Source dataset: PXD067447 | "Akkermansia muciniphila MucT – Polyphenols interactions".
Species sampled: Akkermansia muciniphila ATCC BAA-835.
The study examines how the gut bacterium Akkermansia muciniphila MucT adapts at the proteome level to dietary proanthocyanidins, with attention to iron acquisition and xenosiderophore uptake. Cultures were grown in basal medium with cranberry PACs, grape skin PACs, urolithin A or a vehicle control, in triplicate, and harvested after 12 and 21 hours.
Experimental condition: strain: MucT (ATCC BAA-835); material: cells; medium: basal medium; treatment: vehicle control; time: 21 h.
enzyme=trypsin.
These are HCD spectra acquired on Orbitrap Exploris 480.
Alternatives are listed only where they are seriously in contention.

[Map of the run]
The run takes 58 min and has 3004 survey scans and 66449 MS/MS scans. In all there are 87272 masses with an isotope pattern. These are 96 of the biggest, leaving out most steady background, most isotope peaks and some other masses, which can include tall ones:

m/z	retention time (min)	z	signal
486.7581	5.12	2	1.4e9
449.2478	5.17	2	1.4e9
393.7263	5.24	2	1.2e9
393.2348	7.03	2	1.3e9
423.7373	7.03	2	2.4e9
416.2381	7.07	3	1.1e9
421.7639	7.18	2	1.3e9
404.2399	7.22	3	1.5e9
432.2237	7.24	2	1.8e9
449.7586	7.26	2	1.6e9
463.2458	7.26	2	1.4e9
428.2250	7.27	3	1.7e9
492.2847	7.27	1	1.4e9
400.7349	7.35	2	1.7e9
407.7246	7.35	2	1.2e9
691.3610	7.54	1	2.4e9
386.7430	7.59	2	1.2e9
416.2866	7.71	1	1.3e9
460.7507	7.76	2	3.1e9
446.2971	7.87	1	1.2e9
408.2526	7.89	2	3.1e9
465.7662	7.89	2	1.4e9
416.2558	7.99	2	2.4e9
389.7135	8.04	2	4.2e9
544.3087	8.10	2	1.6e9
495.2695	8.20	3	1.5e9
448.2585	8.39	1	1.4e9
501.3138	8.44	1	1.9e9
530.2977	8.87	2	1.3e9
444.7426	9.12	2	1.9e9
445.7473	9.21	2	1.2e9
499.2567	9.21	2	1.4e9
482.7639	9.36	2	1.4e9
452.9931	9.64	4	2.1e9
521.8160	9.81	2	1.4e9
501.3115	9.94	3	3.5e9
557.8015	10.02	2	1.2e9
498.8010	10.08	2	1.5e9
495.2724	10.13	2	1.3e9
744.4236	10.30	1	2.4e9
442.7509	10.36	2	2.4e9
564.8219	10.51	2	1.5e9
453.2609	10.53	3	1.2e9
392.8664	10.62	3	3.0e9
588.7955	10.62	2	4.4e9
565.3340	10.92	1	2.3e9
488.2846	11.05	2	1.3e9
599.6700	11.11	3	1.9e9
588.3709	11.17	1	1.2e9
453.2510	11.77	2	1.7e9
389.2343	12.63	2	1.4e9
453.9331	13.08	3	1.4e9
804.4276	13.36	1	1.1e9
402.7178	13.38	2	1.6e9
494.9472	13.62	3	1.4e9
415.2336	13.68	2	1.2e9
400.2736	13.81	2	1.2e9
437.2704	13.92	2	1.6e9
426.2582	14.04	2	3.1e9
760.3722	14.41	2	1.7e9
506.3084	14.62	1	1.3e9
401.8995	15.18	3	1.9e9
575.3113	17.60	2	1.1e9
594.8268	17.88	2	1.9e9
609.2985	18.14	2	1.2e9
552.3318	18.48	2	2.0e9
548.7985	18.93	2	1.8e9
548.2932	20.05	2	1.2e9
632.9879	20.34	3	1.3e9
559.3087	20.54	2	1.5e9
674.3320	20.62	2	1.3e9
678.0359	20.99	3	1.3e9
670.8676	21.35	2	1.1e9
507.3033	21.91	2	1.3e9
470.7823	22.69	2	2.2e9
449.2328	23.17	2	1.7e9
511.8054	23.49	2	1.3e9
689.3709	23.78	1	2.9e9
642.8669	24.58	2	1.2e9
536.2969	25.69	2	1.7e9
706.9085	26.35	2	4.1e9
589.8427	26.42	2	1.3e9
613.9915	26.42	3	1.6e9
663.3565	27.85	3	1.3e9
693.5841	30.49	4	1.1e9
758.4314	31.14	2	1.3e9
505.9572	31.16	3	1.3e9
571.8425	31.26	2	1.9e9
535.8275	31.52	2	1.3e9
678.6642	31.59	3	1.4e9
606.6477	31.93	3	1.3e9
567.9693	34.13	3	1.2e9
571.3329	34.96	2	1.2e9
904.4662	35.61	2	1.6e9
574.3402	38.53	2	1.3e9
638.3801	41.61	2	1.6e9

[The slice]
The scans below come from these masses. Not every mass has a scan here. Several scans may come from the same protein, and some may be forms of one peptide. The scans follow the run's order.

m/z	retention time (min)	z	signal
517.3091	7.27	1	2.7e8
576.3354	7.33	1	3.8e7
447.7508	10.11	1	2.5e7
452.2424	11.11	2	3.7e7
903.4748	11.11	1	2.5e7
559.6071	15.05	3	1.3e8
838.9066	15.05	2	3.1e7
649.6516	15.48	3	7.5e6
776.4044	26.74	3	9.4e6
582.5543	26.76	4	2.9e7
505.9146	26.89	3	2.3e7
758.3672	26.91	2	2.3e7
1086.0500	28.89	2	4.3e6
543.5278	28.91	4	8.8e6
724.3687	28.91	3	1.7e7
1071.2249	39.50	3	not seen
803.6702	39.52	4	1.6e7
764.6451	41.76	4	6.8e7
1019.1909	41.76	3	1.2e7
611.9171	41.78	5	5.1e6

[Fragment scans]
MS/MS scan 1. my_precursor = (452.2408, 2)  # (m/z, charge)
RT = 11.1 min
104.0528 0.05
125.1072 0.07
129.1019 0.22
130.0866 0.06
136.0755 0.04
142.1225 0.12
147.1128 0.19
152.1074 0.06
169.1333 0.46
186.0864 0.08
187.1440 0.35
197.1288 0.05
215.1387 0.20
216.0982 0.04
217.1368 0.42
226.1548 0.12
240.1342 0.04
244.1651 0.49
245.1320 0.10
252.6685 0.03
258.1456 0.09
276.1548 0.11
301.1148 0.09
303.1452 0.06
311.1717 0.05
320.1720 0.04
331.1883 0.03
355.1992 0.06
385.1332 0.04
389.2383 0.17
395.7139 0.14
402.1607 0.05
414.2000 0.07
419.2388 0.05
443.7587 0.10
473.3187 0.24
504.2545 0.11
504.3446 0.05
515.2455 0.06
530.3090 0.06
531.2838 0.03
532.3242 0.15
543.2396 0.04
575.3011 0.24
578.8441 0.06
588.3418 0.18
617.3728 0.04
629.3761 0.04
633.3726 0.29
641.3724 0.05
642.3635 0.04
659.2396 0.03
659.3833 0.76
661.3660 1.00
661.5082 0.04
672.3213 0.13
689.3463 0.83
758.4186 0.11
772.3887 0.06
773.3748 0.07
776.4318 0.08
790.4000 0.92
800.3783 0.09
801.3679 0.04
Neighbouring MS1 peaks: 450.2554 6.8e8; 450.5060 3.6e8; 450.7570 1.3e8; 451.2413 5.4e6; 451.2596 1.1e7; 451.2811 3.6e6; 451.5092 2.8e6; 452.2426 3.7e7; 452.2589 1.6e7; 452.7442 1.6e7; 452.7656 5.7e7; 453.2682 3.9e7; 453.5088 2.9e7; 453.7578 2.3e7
Ions assigned: 147.1128 -> y1 | 276.1548 -> y2 | 389.2383 -> y3 | 575.3011 -> y5 | 689.3463 -> y6 | 790.4000 -> y7 | 215.1387 -> b2 | 515.2455 -> b5 | 129.1019 -> y1-H2O | 130.0866 -> y1-NH3 | 258.1456 -> y2-H2O | 672.3213 -> y6-NH3 | 772.3887 -> y7-H2O | 197.1288 -> b2-H2O | 311.1717 -> b3-H2O | 187.1440 -> a2 | 301.1148 -> int NAD | 402.1607 -> int TNAD | 414.2000 -> int NADL
Hits:
  LTNADLEK | 90%
Protein: Beta-ketoacyl-[acyl-carrier-protein] synthase III (fabH, B2UPJ0)
Another precursor seems to contribute: YRVIEPK [z=2] - 244.1651 -> y2 | 320.1720 -> b2 | 419.2388 -> b3 | 532.3242 -> b4 | 661.3660 -> b5 | 758.4186 -> b6

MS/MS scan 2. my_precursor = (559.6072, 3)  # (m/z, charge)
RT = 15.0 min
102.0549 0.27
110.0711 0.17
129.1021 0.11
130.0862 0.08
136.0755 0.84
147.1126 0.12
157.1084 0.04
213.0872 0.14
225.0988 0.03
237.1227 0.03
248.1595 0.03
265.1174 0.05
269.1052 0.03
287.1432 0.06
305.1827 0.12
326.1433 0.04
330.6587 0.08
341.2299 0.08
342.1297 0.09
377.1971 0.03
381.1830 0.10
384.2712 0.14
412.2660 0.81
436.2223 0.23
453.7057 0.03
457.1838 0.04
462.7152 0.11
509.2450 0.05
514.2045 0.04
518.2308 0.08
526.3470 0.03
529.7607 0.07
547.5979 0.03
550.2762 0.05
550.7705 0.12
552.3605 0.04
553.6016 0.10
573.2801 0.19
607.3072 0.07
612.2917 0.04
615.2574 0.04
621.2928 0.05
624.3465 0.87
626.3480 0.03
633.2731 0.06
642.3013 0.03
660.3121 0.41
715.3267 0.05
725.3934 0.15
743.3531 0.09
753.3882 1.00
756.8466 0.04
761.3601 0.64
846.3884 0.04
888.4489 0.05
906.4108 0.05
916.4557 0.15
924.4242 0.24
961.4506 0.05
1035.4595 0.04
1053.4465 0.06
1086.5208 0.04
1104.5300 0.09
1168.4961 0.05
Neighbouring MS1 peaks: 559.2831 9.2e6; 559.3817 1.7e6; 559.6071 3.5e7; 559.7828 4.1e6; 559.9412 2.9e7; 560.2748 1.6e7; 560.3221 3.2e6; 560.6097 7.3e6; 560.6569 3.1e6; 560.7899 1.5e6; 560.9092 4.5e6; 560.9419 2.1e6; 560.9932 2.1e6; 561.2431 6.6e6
Ions assigned: 147.1126 -> y1 | 248.1595 -> y2 | 305.1827 -> y3 | 436.2223 -> y4 | 573.2801 -> y5 | 287.1432 -> y5^2+ | 660.3121 -> y6 | 330.6587 -> y6^2+ | 761.3601 -> y7 | 381.1830 -> y7^2+ | 924.4242 -> y8 | 462.7152 -> y8^2+ | 1168.4961 -> y10 | 633.2731 -> y11^2+ | 341.2299 -> b3 | 412.2660 -> b4 | 624.3465 -> b6 | 753.3882 -> b7 | 377.1971 -> b7^2+ | 916.4557 -> b8 | 1104.5300 -> b10 | 621.2928 -> b11^2+ | 715.3267 -> b13^2+ | 129.1021 -> y1-H2O | 130.0862 -> y1-NH3 | 642.3013 -> y6-H2O | 743.3531 -> y7-H2O | 906.4108 -> y8-H2O | 453.7057 -> y8-H2O^2+ | 1035.4595 -> y9-H2O | 518.2308 -> y9-H2O^2+ | 1086.5208 -> b10-H2O | 612.2917 -> b11-H2O^2+ | 756.8466 -> b14-H2O^2+ | 384.2712 -> a4 | 725.3934 -> a7 | 553.6016 -> parent-H2O^3+ | 213.0872 -> int PD | 225.0988 -> int SH | 237.1227 -> int YT-CO | 265.1174 -> int YT | 269.1052 -> int HM | 326.1433 -> int TSH | 342.1297 -> int PDE | 457.1838 -> int TSHM | 102.0549 -> Imm-E | 110.0711 -> Imm-H | 136.0755 -> Imm-Y
Hits:
  RIAAPDEYTSHMGTK | 99%
Protein: Beta-ketoacyl-[acyl-carrier-protein] synthase III (fabH, B2UPJ0)

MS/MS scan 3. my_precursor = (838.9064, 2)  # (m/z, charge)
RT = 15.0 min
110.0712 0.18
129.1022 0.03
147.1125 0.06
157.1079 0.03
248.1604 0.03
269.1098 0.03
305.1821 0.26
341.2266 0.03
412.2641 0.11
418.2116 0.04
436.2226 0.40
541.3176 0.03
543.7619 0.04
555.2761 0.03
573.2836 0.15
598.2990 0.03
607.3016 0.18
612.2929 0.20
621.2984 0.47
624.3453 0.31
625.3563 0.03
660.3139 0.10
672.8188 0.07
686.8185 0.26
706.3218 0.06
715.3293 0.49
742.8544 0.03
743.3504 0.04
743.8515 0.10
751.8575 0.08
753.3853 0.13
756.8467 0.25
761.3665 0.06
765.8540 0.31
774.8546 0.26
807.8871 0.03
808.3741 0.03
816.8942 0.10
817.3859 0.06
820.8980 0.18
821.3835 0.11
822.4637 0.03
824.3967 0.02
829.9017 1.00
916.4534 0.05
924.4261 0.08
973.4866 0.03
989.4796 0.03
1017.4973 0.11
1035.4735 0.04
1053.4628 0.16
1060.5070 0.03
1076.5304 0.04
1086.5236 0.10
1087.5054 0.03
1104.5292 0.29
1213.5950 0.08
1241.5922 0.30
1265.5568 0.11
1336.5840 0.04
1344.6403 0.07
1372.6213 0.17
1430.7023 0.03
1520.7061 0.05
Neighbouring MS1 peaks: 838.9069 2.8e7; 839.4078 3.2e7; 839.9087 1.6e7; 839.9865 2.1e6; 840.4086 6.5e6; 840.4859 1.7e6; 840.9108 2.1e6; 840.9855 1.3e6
Same neutral mass as scan 2, in a different charge state and at about the same time. The peaks in common include scan 2's y1, y2, y3, y4, y5, y6, y7 and y8.
Ions assigned: 147.1125 -> y1 | 248.1604 -> y2 | 305.1821 -> y3 | 436.2226 -> y4 | 573.2836 -> y5 | 660.3139 -> y6 | 761.3665 -> y7 | 924.4261 -> y8 | 1053.4628 -> y9 | 1265.5568 -> y11 | 1336.5840 -> y12 | 1520.7061 -> y14 | 341.2266 -> b3 | 412.2641 -> b4 | 624.3453 -> b6 | 753.3853 -> b7 | 916.4534 -> b8 | 1017.4973 -> b9 | 1104.5292 -> b10 | 1241.5922 -> b11 | 621.2984 -> b11^2+ | 1372.6213 -> b12 | 686.8185 -> b12^2+ | 715.3293 -> b13^2+ | 765.8540 -> b14^2+ | 129.1022 -> y1-H2O | 418.2116 -> y4-H2O | 555.2761 -> y5-H2O | 743.3504 -> y7-H2O | 751.8575 -> y14-H2O^2+ | 1086.5236 -> b10-H2O | 1087.5054 -> b10-NH3 | 543.7619 -> b10-H2O^2+ | 612.2929 -> b11-H2O^2+ | 706.3218 -> b13-H2O^2+ | 756.8467 -> b14-H2O^2+ | 1076.5304 -> a10 | 1213.5950 -> a11 | 1344.6403 -> a12 | 829.9017 -> parent-H2O^2+ | 110.0712 -> Imm-H
Hits:
  RIAAPDEYTSHMGTK | 99%
Protein: Beta-ketoacyl-[acyl-carrier-protein] synthase III (fabH, B2UPJ0)

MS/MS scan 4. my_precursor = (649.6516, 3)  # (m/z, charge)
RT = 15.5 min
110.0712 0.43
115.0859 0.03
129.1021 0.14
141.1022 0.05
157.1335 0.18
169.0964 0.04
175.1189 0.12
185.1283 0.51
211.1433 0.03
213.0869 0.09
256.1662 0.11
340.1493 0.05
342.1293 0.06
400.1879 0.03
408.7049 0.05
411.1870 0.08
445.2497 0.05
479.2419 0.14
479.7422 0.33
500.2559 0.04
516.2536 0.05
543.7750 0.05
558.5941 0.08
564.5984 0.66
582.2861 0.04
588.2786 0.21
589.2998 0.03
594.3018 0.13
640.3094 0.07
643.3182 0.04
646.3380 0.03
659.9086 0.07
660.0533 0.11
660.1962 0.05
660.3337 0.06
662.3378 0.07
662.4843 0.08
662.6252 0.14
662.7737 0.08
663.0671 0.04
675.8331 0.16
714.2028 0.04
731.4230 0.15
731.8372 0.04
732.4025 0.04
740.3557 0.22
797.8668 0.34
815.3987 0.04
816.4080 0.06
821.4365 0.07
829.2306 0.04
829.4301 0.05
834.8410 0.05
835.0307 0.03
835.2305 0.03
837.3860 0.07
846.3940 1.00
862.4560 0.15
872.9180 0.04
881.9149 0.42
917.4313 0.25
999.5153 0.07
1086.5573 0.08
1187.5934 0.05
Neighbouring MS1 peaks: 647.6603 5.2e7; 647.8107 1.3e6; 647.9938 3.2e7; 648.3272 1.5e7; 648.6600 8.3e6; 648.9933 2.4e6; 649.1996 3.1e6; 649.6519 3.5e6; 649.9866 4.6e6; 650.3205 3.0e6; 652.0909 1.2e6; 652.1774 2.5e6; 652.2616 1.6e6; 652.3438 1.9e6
Ions assigned: 175.1189 -> y1 | 445.2497 -> y4 | 731.4230 -> y7 | 862.4560 -> y8 | 999.5153 -> y9 | 500.2559 -> y9^2+ | 1086.5573 -> y10 | 543.7750 -> y10^2+ | 1187.5934 -> y11 | 594.3018 -> y11^2+ | 675.8331 -> y12^2+ | 740.3557 -> y13^2+ | 797.8668 -> y14^2+ | 846.3940 -> y15^2+ | 564.5984 -> y15^3+ | 881.9149 -> y16^2+ | 588.2786 -> y16^3+ | 917.4313 -> y17^2+ | 185.1283 -> b2 | 256.1662 -> b3 | 731.8372 -> y13-NH3^2+ | 837.3860 -> y15-H2O^2+ | 157.1335 -> a2 | 141.1022 -> int AP-CO | 169.0964 -> int AP | 213.0869 -> int PD | 342.1293 -> int PDE | 110.0712 -> Imm-H
Hits:
  IAAPDEYTSHMGTKAAQR | 99%
Protein: Beta-ketoacyl-[acyl-carrier-protein] synthase III (fabH, B2UPJ0)

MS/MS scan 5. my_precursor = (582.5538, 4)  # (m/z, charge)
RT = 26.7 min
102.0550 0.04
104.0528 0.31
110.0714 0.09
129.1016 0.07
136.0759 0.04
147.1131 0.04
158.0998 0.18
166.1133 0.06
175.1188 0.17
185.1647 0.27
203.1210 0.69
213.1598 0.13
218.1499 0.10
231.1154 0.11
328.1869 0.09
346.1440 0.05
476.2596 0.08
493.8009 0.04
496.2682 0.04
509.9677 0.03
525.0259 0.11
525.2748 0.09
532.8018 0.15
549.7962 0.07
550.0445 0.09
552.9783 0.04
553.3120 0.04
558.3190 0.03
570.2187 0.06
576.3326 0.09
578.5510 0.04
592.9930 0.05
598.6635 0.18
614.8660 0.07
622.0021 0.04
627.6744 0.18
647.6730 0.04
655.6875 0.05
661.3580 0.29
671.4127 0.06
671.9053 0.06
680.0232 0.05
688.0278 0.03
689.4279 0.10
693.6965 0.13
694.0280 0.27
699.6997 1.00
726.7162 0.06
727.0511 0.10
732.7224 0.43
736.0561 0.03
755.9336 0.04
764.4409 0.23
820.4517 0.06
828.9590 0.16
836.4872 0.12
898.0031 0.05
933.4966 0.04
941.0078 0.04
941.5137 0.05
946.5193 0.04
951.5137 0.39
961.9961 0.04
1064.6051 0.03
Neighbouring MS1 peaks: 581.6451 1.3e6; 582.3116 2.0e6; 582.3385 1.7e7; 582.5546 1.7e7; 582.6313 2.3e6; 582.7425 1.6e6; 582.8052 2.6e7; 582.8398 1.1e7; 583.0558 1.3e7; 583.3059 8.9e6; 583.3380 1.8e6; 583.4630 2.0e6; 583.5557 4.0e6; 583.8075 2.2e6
Ions assigned: 175.1188 -> y1 | 166.1133 -> y2^2+ | 493.8009 -> y8^2+ | 558.3190 -> y9^2+ | 614.8660 -> y10^2+ | 764.4409 -> y12^2+ | 509.9677 -> y12^3+ | 828.9590 -> y13^2+ | 552.9783 -> y13^3+ | 598.6635 -> y14^3+ | 941.0078 -> y15^2+ | 627.6744 -> y15^3+ | 661.3580 -> y16^3+ | 496.2682 -> y16^4+ | 699.6997 -> y17^3+ | 525.0259 -> y17^4+ | 732.7224 -> y18^3+ | 549.7962 -> y18^4+ | 231.1154 -> b2 | 346.1440 -> b3 | 755.9336 -> y12-NH3^2+ | 820.4517 -> y13-NH3^2+ | 203.1210 -> a2 | 102.0550 -> Imm-E | 104.0528 -> Imm-M | 110.0714 -> Imm-H | 525.2748 -> y17^4+ isotope | 550.0445 -> y18^4+ isotope | 553.3120 -> y13^3+ isotope | 941.5137 -> y15^2+ isotope
Hits:
  MVDTSHEWIIERTGIVERR | 99%
Protein: Beta-ketoacyl-[acyl-carrier-protein] synthase III (fabH, B2UPJ0)
Another precursor seems to contribute: VLDFLTKEAK [z=2] - 147.1131 -> y1 | 213.1598 -> b2 | 218.1499 -> y2 | 328.1869 -> b3 | 576.3326 -> y5 | 836.4872 -> y7 | 946.5193 -> b8 | 951.5137 -> y8 | 1064.6051 -> y9

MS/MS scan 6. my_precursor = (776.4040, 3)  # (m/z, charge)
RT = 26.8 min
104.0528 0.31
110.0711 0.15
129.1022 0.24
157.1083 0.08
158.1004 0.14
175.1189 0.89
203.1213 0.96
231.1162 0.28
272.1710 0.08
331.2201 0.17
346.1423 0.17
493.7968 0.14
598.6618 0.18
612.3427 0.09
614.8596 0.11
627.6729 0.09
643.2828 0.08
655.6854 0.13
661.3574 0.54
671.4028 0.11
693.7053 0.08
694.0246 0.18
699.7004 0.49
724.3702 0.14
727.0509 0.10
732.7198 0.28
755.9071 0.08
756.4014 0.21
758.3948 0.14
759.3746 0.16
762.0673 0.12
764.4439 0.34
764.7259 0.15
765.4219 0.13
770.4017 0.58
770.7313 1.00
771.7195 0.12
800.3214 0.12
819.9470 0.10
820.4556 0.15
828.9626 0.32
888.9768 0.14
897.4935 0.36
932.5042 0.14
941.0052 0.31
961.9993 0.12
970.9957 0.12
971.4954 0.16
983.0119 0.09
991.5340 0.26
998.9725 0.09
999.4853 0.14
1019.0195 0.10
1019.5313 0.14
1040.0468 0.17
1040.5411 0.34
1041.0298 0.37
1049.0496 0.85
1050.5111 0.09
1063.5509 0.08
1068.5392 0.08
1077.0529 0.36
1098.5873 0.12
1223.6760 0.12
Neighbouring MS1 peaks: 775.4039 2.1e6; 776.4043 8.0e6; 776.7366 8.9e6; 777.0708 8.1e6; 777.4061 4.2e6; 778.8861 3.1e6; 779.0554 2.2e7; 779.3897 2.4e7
The same neutral mass as scan 5, in a different charge state and at about the same time. Shared peaks include scan 5's y8^2+, y10^2+, y12^2+, y13^2+, y15^2+, y16^3+, y17^3+ and y18^3+.
Ions assigned: 175.1189 -> y1 | 331.2201 -> y2 | 493.7968 -> y8^2+ | 614.8596 -> y10^2+ | 671.4028 -> y11^2+ | 764.4439 -> y12^2+ | 828.9626 -> y13^2+ | 897.4935 -> y14^2+ | 941.0052 -> y15^2+ | 991.5340 -> y16^2+ | 661.3574 -> y16^3+ | 1049.0496 -> y17^2+ | 699.7004 -> y17^3+ | 1098.5873 -> y18^2+ | 732.7198 -> y18^3+ | 231.1162 -> b2 | 346.1423 -> b3 | 800.3214 -> b7 | 1077.0529 -> b18^2+ | 157.1083 -> y1-H2O | 820.4556 -> y13-NH3^2+ | 888.9768 -> y14-NH3^2+ | 932.5042 -> y15-NH3^2+ | 983.0119 -> y16-NH3^2+ | 1040.0468 -> y17-H2O^2+ | 1040.5411 -> y17-NH3^2+ | 1068.5392 -> b18-NH3^2+ | 203.1213 -> a2 | 770.4017 -> parent-H2O^3+ | 770.7313 -> parent-NH3^3+ | 104.0528 -> Imm-M | 110.0711 -> Imm-H
Hits:
  MVDTSHEWIIERTGIVERR | 99%
Protein: Beta-ketoacyl-[acyl-carrier-protein] synthase III (fabH, B2UPJ0)

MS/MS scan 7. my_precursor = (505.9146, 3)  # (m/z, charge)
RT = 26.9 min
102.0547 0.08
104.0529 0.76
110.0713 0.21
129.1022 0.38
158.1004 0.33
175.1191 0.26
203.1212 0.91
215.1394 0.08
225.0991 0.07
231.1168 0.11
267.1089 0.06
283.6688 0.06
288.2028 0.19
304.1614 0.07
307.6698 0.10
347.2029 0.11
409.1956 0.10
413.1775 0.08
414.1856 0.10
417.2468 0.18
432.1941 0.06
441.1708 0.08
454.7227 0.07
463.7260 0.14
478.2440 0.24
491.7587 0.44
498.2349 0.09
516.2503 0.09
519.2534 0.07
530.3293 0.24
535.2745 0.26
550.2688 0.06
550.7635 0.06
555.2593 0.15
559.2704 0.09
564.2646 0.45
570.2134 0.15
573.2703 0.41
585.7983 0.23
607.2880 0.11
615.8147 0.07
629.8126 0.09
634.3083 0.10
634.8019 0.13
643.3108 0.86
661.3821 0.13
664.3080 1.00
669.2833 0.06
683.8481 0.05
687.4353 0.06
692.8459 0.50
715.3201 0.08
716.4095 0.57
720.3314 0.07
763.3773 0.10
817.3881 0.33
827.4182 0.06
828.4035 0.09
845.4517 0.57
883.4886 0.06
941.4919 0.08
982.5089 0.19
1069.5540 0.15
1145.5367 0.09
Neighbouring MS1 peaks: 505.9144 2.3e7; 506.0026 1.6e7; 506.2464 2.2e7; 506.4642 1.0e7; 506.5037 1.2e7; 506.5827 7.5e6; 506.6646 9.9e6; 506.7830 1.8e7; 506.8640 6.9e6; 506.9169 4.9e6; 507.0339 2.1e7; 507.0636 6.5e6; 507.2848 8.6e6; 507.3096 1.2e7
Relative to scan 5, the neutral mass is about 811.46 Da lighter. Shared peaks include scan 5's b2 and y1. Shifted by that mass, divided by the ion's charge: scan 5's y15^2+ to 535.2745 (y8^2+ here).
Ions assigned: 175.1191 -> y1 | 304.1614 -> y2 | 417.2468 -> y3 | 530.3293 -> y4 | 716.4095 -> y5 | 845.4517 -> y6 | 982.5089 -> y7 | 491.7587 -> y7^2+ | 535.2745 -> y8^2+ | 585.7983 -> y9^2+ | 643.3108 -> y10^2+ | 692.8459 -> y11^2+ | 231.1168 -> b2 | 634.3083 -> y10-H2O^2+ | 634.8019 -> y10-NH3^2+ | 203.1212 -> a2 | 225.0991 -> int SH | 267.1089 -> int HE | 441.1708 -> int DTSH | 102.0547 -> Imm-E | 104.0529 -> Imm-M | 110.0713 -> Imm-H
Hits:
  MVDTSHEWIIER | 99%
Protein: Beta-ketoacyl-[acyl-carrier-protein] synthase III (fabH, B2UPJ0)
Another precursor seems to contribute: EIGHSHPSVSNIVGEMTAR [z=4] - 347.2029 -> y3 | 478.2440 -> y4 | 607.2880 -> y5 | 664.3080 -> y6 | 763.3773 -> y7 | 1145.5367 -> b11

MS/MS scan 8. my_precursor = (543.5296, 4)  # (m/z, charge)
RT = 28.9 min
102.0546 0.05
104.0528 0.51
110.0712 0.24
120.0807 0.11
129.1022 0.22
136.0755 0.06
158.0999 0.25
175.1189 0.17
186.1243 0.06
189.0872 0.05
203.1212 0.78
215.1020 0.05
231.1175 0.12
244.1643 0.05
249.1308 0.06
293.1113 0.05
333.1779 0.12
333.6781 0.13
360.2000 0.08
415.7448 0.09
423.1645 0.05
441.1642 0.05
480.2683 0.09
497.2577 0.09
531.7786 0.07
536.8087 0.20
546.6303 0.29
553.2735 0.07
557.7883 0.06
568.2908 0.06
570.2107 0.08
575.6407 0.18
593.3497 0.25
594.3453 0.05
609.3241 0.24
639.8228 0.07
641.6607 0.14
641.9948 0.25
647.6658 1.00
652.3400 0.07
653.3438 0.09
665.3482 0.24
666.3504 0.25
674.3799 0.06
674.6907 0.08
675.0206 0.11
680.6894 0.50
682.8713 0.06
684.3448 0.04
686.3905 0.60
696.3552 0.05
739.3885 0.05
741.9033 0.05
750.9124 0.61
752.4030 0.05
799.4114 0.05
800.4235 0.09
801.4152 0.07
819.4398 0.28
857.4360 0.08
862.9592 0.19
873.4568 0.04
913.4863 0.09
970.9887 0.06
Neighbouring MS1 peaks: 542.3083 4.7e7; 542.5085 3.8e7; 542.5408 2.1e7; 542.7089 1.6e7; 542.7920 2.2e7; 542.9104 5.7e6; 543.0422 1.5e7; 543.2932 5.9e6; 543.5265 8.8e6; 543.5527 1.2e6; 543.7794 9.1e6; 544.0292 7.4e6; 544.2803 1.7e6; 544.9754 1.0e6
Relative to scan 5, the neutral mass is about 156.10 Da lighter. Recurring here: that scan's b2 and y1. Moved by the same mass, divided by the ion's charge: scan 5's y8^2+ to 415.7448 (y7^2+ here), y9^2+ to 480.2683 (y8^2+ here), y10^2+ to 536.8087 (y9^2+ here), y12^2+ to 686.3905 (y11^2+ here), y13^2+ to 750.9124 (y12^2+ here).
Ions assigned: 175.1189 -> y1 | 674.3799 -> y6 | 415.7448 -> y7^2+ | 480.2683 -> y8^2+ | 536.8087 -> y9^2+ | 593.3497 -> y10^2+ | 686.3905 -> y11^2+ | 750.9124 -> y12^2+ | 819.4398 -> y13^2+ | 546.6303 -> y13^3+ | 862.9592 -> y14^2+ | 575.6407 -> y14^3+ | 913.4863 -> y15^2+ | 609.3241 -> y15^3+ | 970.9887 -> y16^2+ | 647.6658 -> y16^3+ | 680.6894 -> y17^3+ | 231.1175 -> b2 | 741.9033 -> y12-H2O^2+ | 203.1212 -> a2 | 189.0872 -> int TS | 215.1020 -> int VD | 102.0546 -> Imm-E | 104.0528 -> Imm-M | 110.0712 -> Imm-H
Hits:
  MVDTSHEWIIERTGIVER | 99%
Protein: Beta-ketoacyl-[acyl-carrier-protein] synthase III (fabH, B2UPJ0)

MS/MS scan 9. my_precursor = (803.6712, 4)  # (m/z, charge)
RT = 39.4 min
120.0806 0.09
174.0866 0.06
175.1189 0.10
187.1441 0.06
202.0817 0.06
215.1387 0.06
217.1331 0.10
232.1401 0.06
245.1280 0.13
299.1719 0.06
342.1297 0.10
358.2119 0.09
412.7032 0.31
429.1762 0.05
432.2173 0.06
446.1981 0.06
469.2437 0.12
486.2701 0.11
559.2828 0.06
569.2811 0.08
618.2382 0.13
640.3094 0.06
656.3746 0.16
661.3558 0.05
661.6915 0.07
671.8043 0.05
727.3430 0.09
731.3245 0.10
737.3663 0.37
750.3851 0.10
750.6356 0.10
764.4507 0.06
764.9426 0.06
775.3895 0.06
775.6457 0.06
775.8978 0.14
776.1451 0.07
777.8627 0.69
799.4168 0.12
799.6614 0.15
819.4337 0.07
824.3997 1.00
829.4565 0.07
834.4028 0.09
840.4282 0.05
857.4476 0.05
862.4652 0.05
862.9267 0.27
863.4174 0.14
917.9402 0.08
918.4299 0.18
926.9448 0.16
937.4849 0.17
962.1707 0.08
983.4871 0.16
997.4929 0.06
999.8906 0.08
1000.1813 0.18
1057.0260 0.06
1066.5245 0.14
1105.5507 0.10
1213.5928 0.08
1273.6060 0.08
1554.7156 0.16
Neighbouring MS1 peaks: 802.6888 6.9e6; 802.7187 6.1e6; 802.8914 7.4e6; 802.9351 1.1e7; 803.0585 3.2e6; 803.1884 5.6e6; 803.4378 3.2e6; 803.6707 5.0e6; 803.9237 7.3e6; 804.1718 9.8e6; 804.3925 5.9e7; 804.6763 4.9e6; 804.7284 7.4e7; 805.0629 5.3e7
Compared with scan 6, the neutral mass is about 884.47 Da heavier. The peaks in common include scan 6's y1, y12^2+ and y16^3+.
Ions assigned: 175.1189 -> y1 | 764.4507 -> y12^2+ | 661.3558 -> y16^3+ | 215.1387 -> b2 | 1213.5928 -> b11-NH3 | 926.9448 -> b16-H2O^2+ | 983.4871 -> b17-H2O^2+ | 187.1441 -> a2 | 799.4168 -> parent-NH3^4+ | 661.6915 -> y16^3+ isotope | 799.6614 -> parent-NH3^4+ isotope
Hits:
  LTNADLEKMVDTSHEWIIERTGIVERR | 60%
Protein: Beta-ketoacyl-[acyl-carrier-protein] synthase III (fabH, B2UPJ0), if the peptide is right
Another precursor seems to contribute: NSPFLQGLPDEFELPSAHAEGR [z=3] - 202.0817 -> b2 | 232.1401 -> y2 | 432.2173 -> y4 | 569.2811 -> y5 | 727.3430 -> y7 | 824.3997 -> y8 | 857.4476 -> b8 | 937.4849 -> y9 | 1066.5245 -> y10 | 1554.7156 -> y14

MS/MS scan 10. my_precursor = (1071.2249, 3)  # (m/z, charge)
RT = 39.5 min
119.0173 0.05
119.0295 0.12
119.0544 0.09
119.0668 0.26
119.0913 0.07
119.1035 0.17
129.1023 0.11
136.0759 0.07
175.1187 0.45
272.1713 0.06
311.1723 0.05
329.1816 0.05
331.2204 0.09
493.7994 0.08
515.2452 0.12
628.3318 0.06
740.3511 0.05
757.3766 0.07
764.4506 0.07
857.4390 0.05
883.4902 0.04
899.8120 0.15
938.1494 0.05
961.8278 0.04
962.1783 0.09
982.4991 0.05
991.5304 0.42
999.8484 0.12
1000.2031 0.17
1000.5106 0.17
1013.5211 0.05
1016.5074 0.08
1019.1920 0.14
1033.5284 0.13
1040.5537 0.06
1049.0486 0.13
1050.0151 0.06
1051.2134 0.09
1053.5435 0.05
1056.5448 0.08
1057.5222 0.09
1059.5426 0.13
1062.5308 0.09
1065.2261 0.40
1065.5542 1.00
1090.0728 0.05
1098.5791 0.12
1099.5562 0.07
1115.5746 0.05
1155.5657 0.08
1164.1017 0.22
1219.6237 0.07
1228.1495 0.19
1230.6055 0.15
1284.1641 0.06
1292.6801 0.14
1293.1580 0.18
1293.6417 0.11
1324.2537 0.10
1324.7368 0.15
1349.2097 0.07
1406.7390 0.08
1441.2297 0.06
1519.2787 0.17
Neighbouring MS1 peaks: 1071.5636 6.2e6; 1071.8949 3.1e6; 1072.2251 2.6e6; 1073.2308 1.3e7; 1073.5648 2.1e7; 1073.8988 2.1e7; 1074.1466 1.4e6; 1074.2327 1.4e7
Relative to scan 6, this peptide measures about 884.46 Da heavier. Recurring here: scan 6's y1, y2, y8^2+, y12^2+, y16^2+, y17^2+ and y18^2+. Moved by the same mass, divided by the ion's charge: scan 6's b2 to 1115.5746 (b10 here), b3 to 1230.6055 (b11 here), b18^2+ to 1519.2787 (b26^2+ here).
Ions assigned: 175.1187 -> y1 | 331.2204 -> y2 | 493.7994 -> y8^2+ | 764.4506 -> y12^2+ | 991.5304 -> y16^2+ | 1049.0486 -> y17^2+ | 1098.5791 -> y18^2+ | 1164.1017 -> y19^2+ | 1228.1495 -> y20^2+ | 1292.6801 -> y21^2+ | 1349.2097 -> y22^2+ | 1406.7390 -> y23^2+ | 961.8278 -> y24^3+ | 999.8484 -> y25^3+ | 1033.5284 -> y26^3+ | 329.1816 -> b3 | 515.2452 -> b5 | 628.3318 -> b6 | 757.3766 -> b7 | 1016.5074 -> b9 | 1115.5746 -> b10 | 1230.6055 -> b11 | 1441.2297 -> b25^2+ | 1519.2787 -> b26^2+ | 1090.0728 -> y18-NH3^2+ | 1219.6237 -> y20-NH3^2+ | 1284.1641 -> y21-NH3^2+ | 311.1723 -> b3-H2O | 740.3511 -> b7-NH3 | 1065.2261 -> parent-H2O^3+ | 1065.5542 -> parent-NH3^3+
Hits:
  LTNADLEKMVDTSHEWIIERTGIVERR | 99%
Protein: Beta-ketoacyl-[acyl-carrier-protein] synthase III (fabH, B2UPJ0)

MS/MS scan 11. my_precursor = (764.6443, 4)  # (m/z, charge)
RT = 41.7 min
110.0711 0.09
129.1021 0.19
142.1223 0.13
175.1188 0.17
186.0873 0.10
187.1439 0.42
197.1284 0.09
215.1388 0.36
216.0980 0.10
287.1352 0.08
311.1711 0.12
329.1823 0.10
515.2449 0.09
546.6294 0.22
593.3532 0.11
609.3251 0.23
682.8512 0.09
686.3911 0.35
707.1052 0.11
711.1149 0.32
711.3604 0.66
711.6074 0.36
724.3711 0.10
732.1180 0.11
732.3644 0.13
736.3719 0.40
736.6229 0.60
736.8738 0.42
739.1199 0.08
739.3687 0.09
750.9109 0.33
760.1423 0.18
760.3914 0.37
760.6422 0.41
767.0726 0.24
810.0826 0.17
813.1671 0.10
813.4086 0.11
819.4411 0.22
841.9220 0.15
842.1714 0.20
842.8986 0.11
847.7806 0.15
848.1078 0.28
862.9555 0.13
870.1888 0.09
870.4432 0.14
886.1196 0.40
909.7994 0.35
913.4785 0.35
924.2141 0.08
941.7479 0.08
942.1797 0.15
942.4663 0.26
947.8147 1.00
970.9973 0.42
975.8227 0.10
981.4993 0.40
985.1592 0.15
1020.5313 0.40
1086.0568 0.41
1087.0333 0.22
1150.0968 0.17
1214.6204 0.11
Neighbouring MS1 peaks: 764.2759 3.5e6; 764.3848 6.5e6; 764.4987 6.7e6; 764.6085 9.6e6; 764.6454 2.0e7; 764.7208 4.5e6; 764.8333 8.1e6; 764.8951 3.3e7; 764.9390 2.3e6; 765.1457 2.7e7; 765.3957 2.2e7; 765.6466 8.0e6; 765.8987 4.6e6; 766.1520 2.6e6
Against scan 10, this peptide measures about 156.10 Da lighter. The peaks in common include that scan's b3, b5 and y1. Moved by the same mass, divided by the ion's charge: scan 10's y12^2+ to 686.3911 (y11^2+ here), y16^2+ to 913.4785 (y15^2+ here), y17^2+ to 970.9973 (y16^2+ here), y18^2+ to 1020.5313 (y17^2+ here), y19^2+ to 1086.0568 (y18^2+ here).
Ions assigned: 175.1188 -> y1 | 593.3532 -> y10^2+ | 686.3911 -> y11^2+ | 750.9109 -> y12^2+ | 819.4411 -> y13^2+ | 546.6294 -> y13^3+ | 862.9555 -> y14^2+ | 913.4785 -> y15^2+ | 609.3251 -> y15^3+ | 970.9973 -> y16^2+ | 1020.5313 -> y17^2+ | 1086.0568 -> y18^2+ | 724.3711 -> y18^3+ | 1150.0968 -> y19^2+ | 767.0726 -> y19^3+ | 1214.6204 -> y20^2+ | 810.0826 -> y20^3+ | 847.7806 -> y21^3+ | 886.1196 -> y22^3+ | 909.7994 -> y23^3+ | 947.8147 -> y24^3+ | 711.1149 -> y24^4+ | 981.4993 -> y25^3+ | 736.3719 -> y25^4+ | 215.1388 -> b2 | 329.1823 -> b3 | 515.2449 -> b5 | 842.8986 -> b15^2+ | 287.1352 -> y2-NH3 | 197.1284 -> b2-H2O | 311.1711 -> b3-H2O | 739.3687 -> b7-H2O | 187.1439 -> a2 | 760.1423 -> parent-H2O^4+ | 760.3914 -> parent-NH3^4+ | 186.0873 -> int NA | 216.0980 -> int TN | 110.0711 -> Imm-H | 711.3604 -> y24^4+ isotope | 711.6074 -> y24^4+ 2nd isotope | 736.6229 -> y25^4+ isotope | 736.8738 -> y25^4+ 2nd isotope | 760.6422 -> parent-NH3^4+ isotope | 848.1078 -> y21^3+ isotope
Hits:
  LTNADLEKMVDTSHEWIIERTGIVER | 99%
Protein: Beta-ketoacyl-[acyl-carrier-protein] synthase III (fabH, B2UPJ0)

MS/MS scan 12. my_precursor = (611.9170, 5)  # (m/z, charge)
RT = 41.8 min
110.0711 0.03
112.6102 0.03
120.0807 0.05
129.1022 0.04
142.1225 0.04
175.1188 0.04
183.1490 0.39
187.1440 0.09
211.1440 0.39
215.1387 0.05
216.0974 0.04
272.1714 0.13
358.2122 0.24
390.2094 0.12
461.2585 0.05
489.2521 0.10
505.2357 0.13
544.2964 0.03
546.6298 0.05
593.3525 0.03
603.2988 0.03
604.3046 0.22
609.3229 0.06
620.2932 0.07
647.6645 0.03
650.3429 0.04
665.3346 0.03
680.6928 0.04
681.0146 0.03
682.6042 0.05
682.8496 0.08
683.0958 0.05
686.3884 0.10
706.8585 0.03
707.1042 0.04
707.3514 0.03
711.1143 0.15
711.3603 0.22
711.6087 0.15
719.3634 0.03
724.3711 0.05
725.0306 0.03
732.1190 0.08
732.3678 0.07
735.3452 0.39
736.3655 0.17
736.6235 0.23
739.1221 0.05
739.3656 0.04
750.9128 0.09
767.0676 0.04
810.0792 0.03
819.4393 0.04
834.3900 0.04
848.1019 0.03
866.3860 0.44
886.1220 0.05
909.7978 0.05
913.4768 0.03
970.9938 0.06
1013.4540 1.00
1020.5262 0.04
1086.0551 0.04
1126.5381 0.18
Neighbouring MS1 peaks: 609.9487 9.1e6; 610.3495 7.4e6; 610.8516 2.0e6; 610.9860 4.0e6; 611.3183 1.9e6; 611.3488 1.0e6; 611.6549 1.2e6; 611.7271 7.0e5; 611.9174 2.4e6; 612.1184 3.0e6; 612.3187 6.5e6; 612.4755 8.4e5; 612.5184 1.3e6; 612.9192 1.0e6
The same neutral mass as scan 11, at another charge and at about the same time. Shared peaks include scan 11's y16^2+, y17^2+, y18^2+, y18^3+, y19^3+, y20^3+, y22^3+ and y23^3+.
Ions assigned: 175.1188 -> y1 | 358.2122 -> y9^3+ | 593.3525 -> y10^2+ | 686.3884 -> y11^2+ | 750.9128 -> y12^2+ | 819.4393 -> y13^2+ | 546.6298 -> y13^3+ | 913.4768 -> y15^2+ | 609.3229 -> y15^3+ | 970.9938 -> y16^2+ | 647.6645 -> y16^3+ | 1020.5262 -> y17^2+ | 680.6928 -> y17^3+ | 1086.0551 -> y18^2+ | 724.3711 -> y18^3+ | 767.0676 -> y19^3+ | 810.0792 -> y20^3+ | 886.1220 -> y22^3+ | 909.7978 -> y23^3+ | 215.1387 -> b2 | 739.3656 -> b7-H2O | 834.3900 -> b15-NH3^2+ | 187.1440 -> a2 | 110.0711 -> Imm-H
Hits:
  LTNADLEKMVDTSHEWIIERTGIVER | 99%
Protein: Beta-ketoacyl-[acyl-carrier-protein] synthase III (fabH, B2UPJ0)

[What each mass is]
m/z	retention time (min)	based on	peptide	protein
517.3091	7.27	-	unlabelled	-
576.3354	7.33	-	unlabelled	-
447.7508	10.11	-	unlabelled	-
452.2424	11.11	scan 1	LTNADLEK	fabH
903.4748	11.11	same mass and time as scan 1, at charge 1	LTNADLEK	fabH
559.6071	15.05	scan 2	RIAAPDEYTSHMGTK	fabH
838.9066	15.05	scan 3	RIAAPDEYTSHMGTK	fabH
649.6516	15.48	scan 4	IAAPDEYTSHMGTKAAQR	fabH
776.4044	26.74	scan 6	MVDTSHEWIIERTGIVERR	fabH
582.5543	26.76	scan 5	MVDTSHEWIIERTGIVERR	fabH
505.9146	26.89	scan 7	MVDTSHEWIIER	fabH
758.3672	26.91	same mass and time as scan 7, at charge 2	MVDTSHEWIIER	fabH
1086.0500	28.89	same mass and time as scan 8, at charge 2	MVDTSHEWIIERTGIVER	fabH
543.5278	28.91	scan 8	MVDTSHEWIIERTGIVER	fabH
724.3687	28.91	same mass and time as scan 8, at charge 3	MVDTSHEWIIERTGIVER	fabH
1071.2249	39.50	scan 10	LTNADLEKMVDTSHEWIIERTGIVERR	fabH
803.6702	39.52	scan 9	LTNADLEKMVDTSHEWIIERTGIVERR (uncertain)	fabH, if the peptide is right
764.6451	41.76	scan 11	LTNADLEKMVDTSHEWIIERTGIVER	fabH
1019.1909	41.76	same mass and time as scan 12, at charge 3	LTNADLEKMVDTSHEWIIERTGIVER	fabH
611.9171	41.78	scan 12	LTNADLEKMVDTSHEWIIERTGIVER	fabH

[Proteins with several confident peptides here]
- Scans 1, 2, 3, 4, 5, 6, 7, 8, 10, 11 and 12: 8 peptides of Beta-ketoacyl-[acyl-carrier-protein] synthase III (fabH, B2UPJ0). These scans cover residues 28-72 of its 339 residues. Scan 9 may belong here too.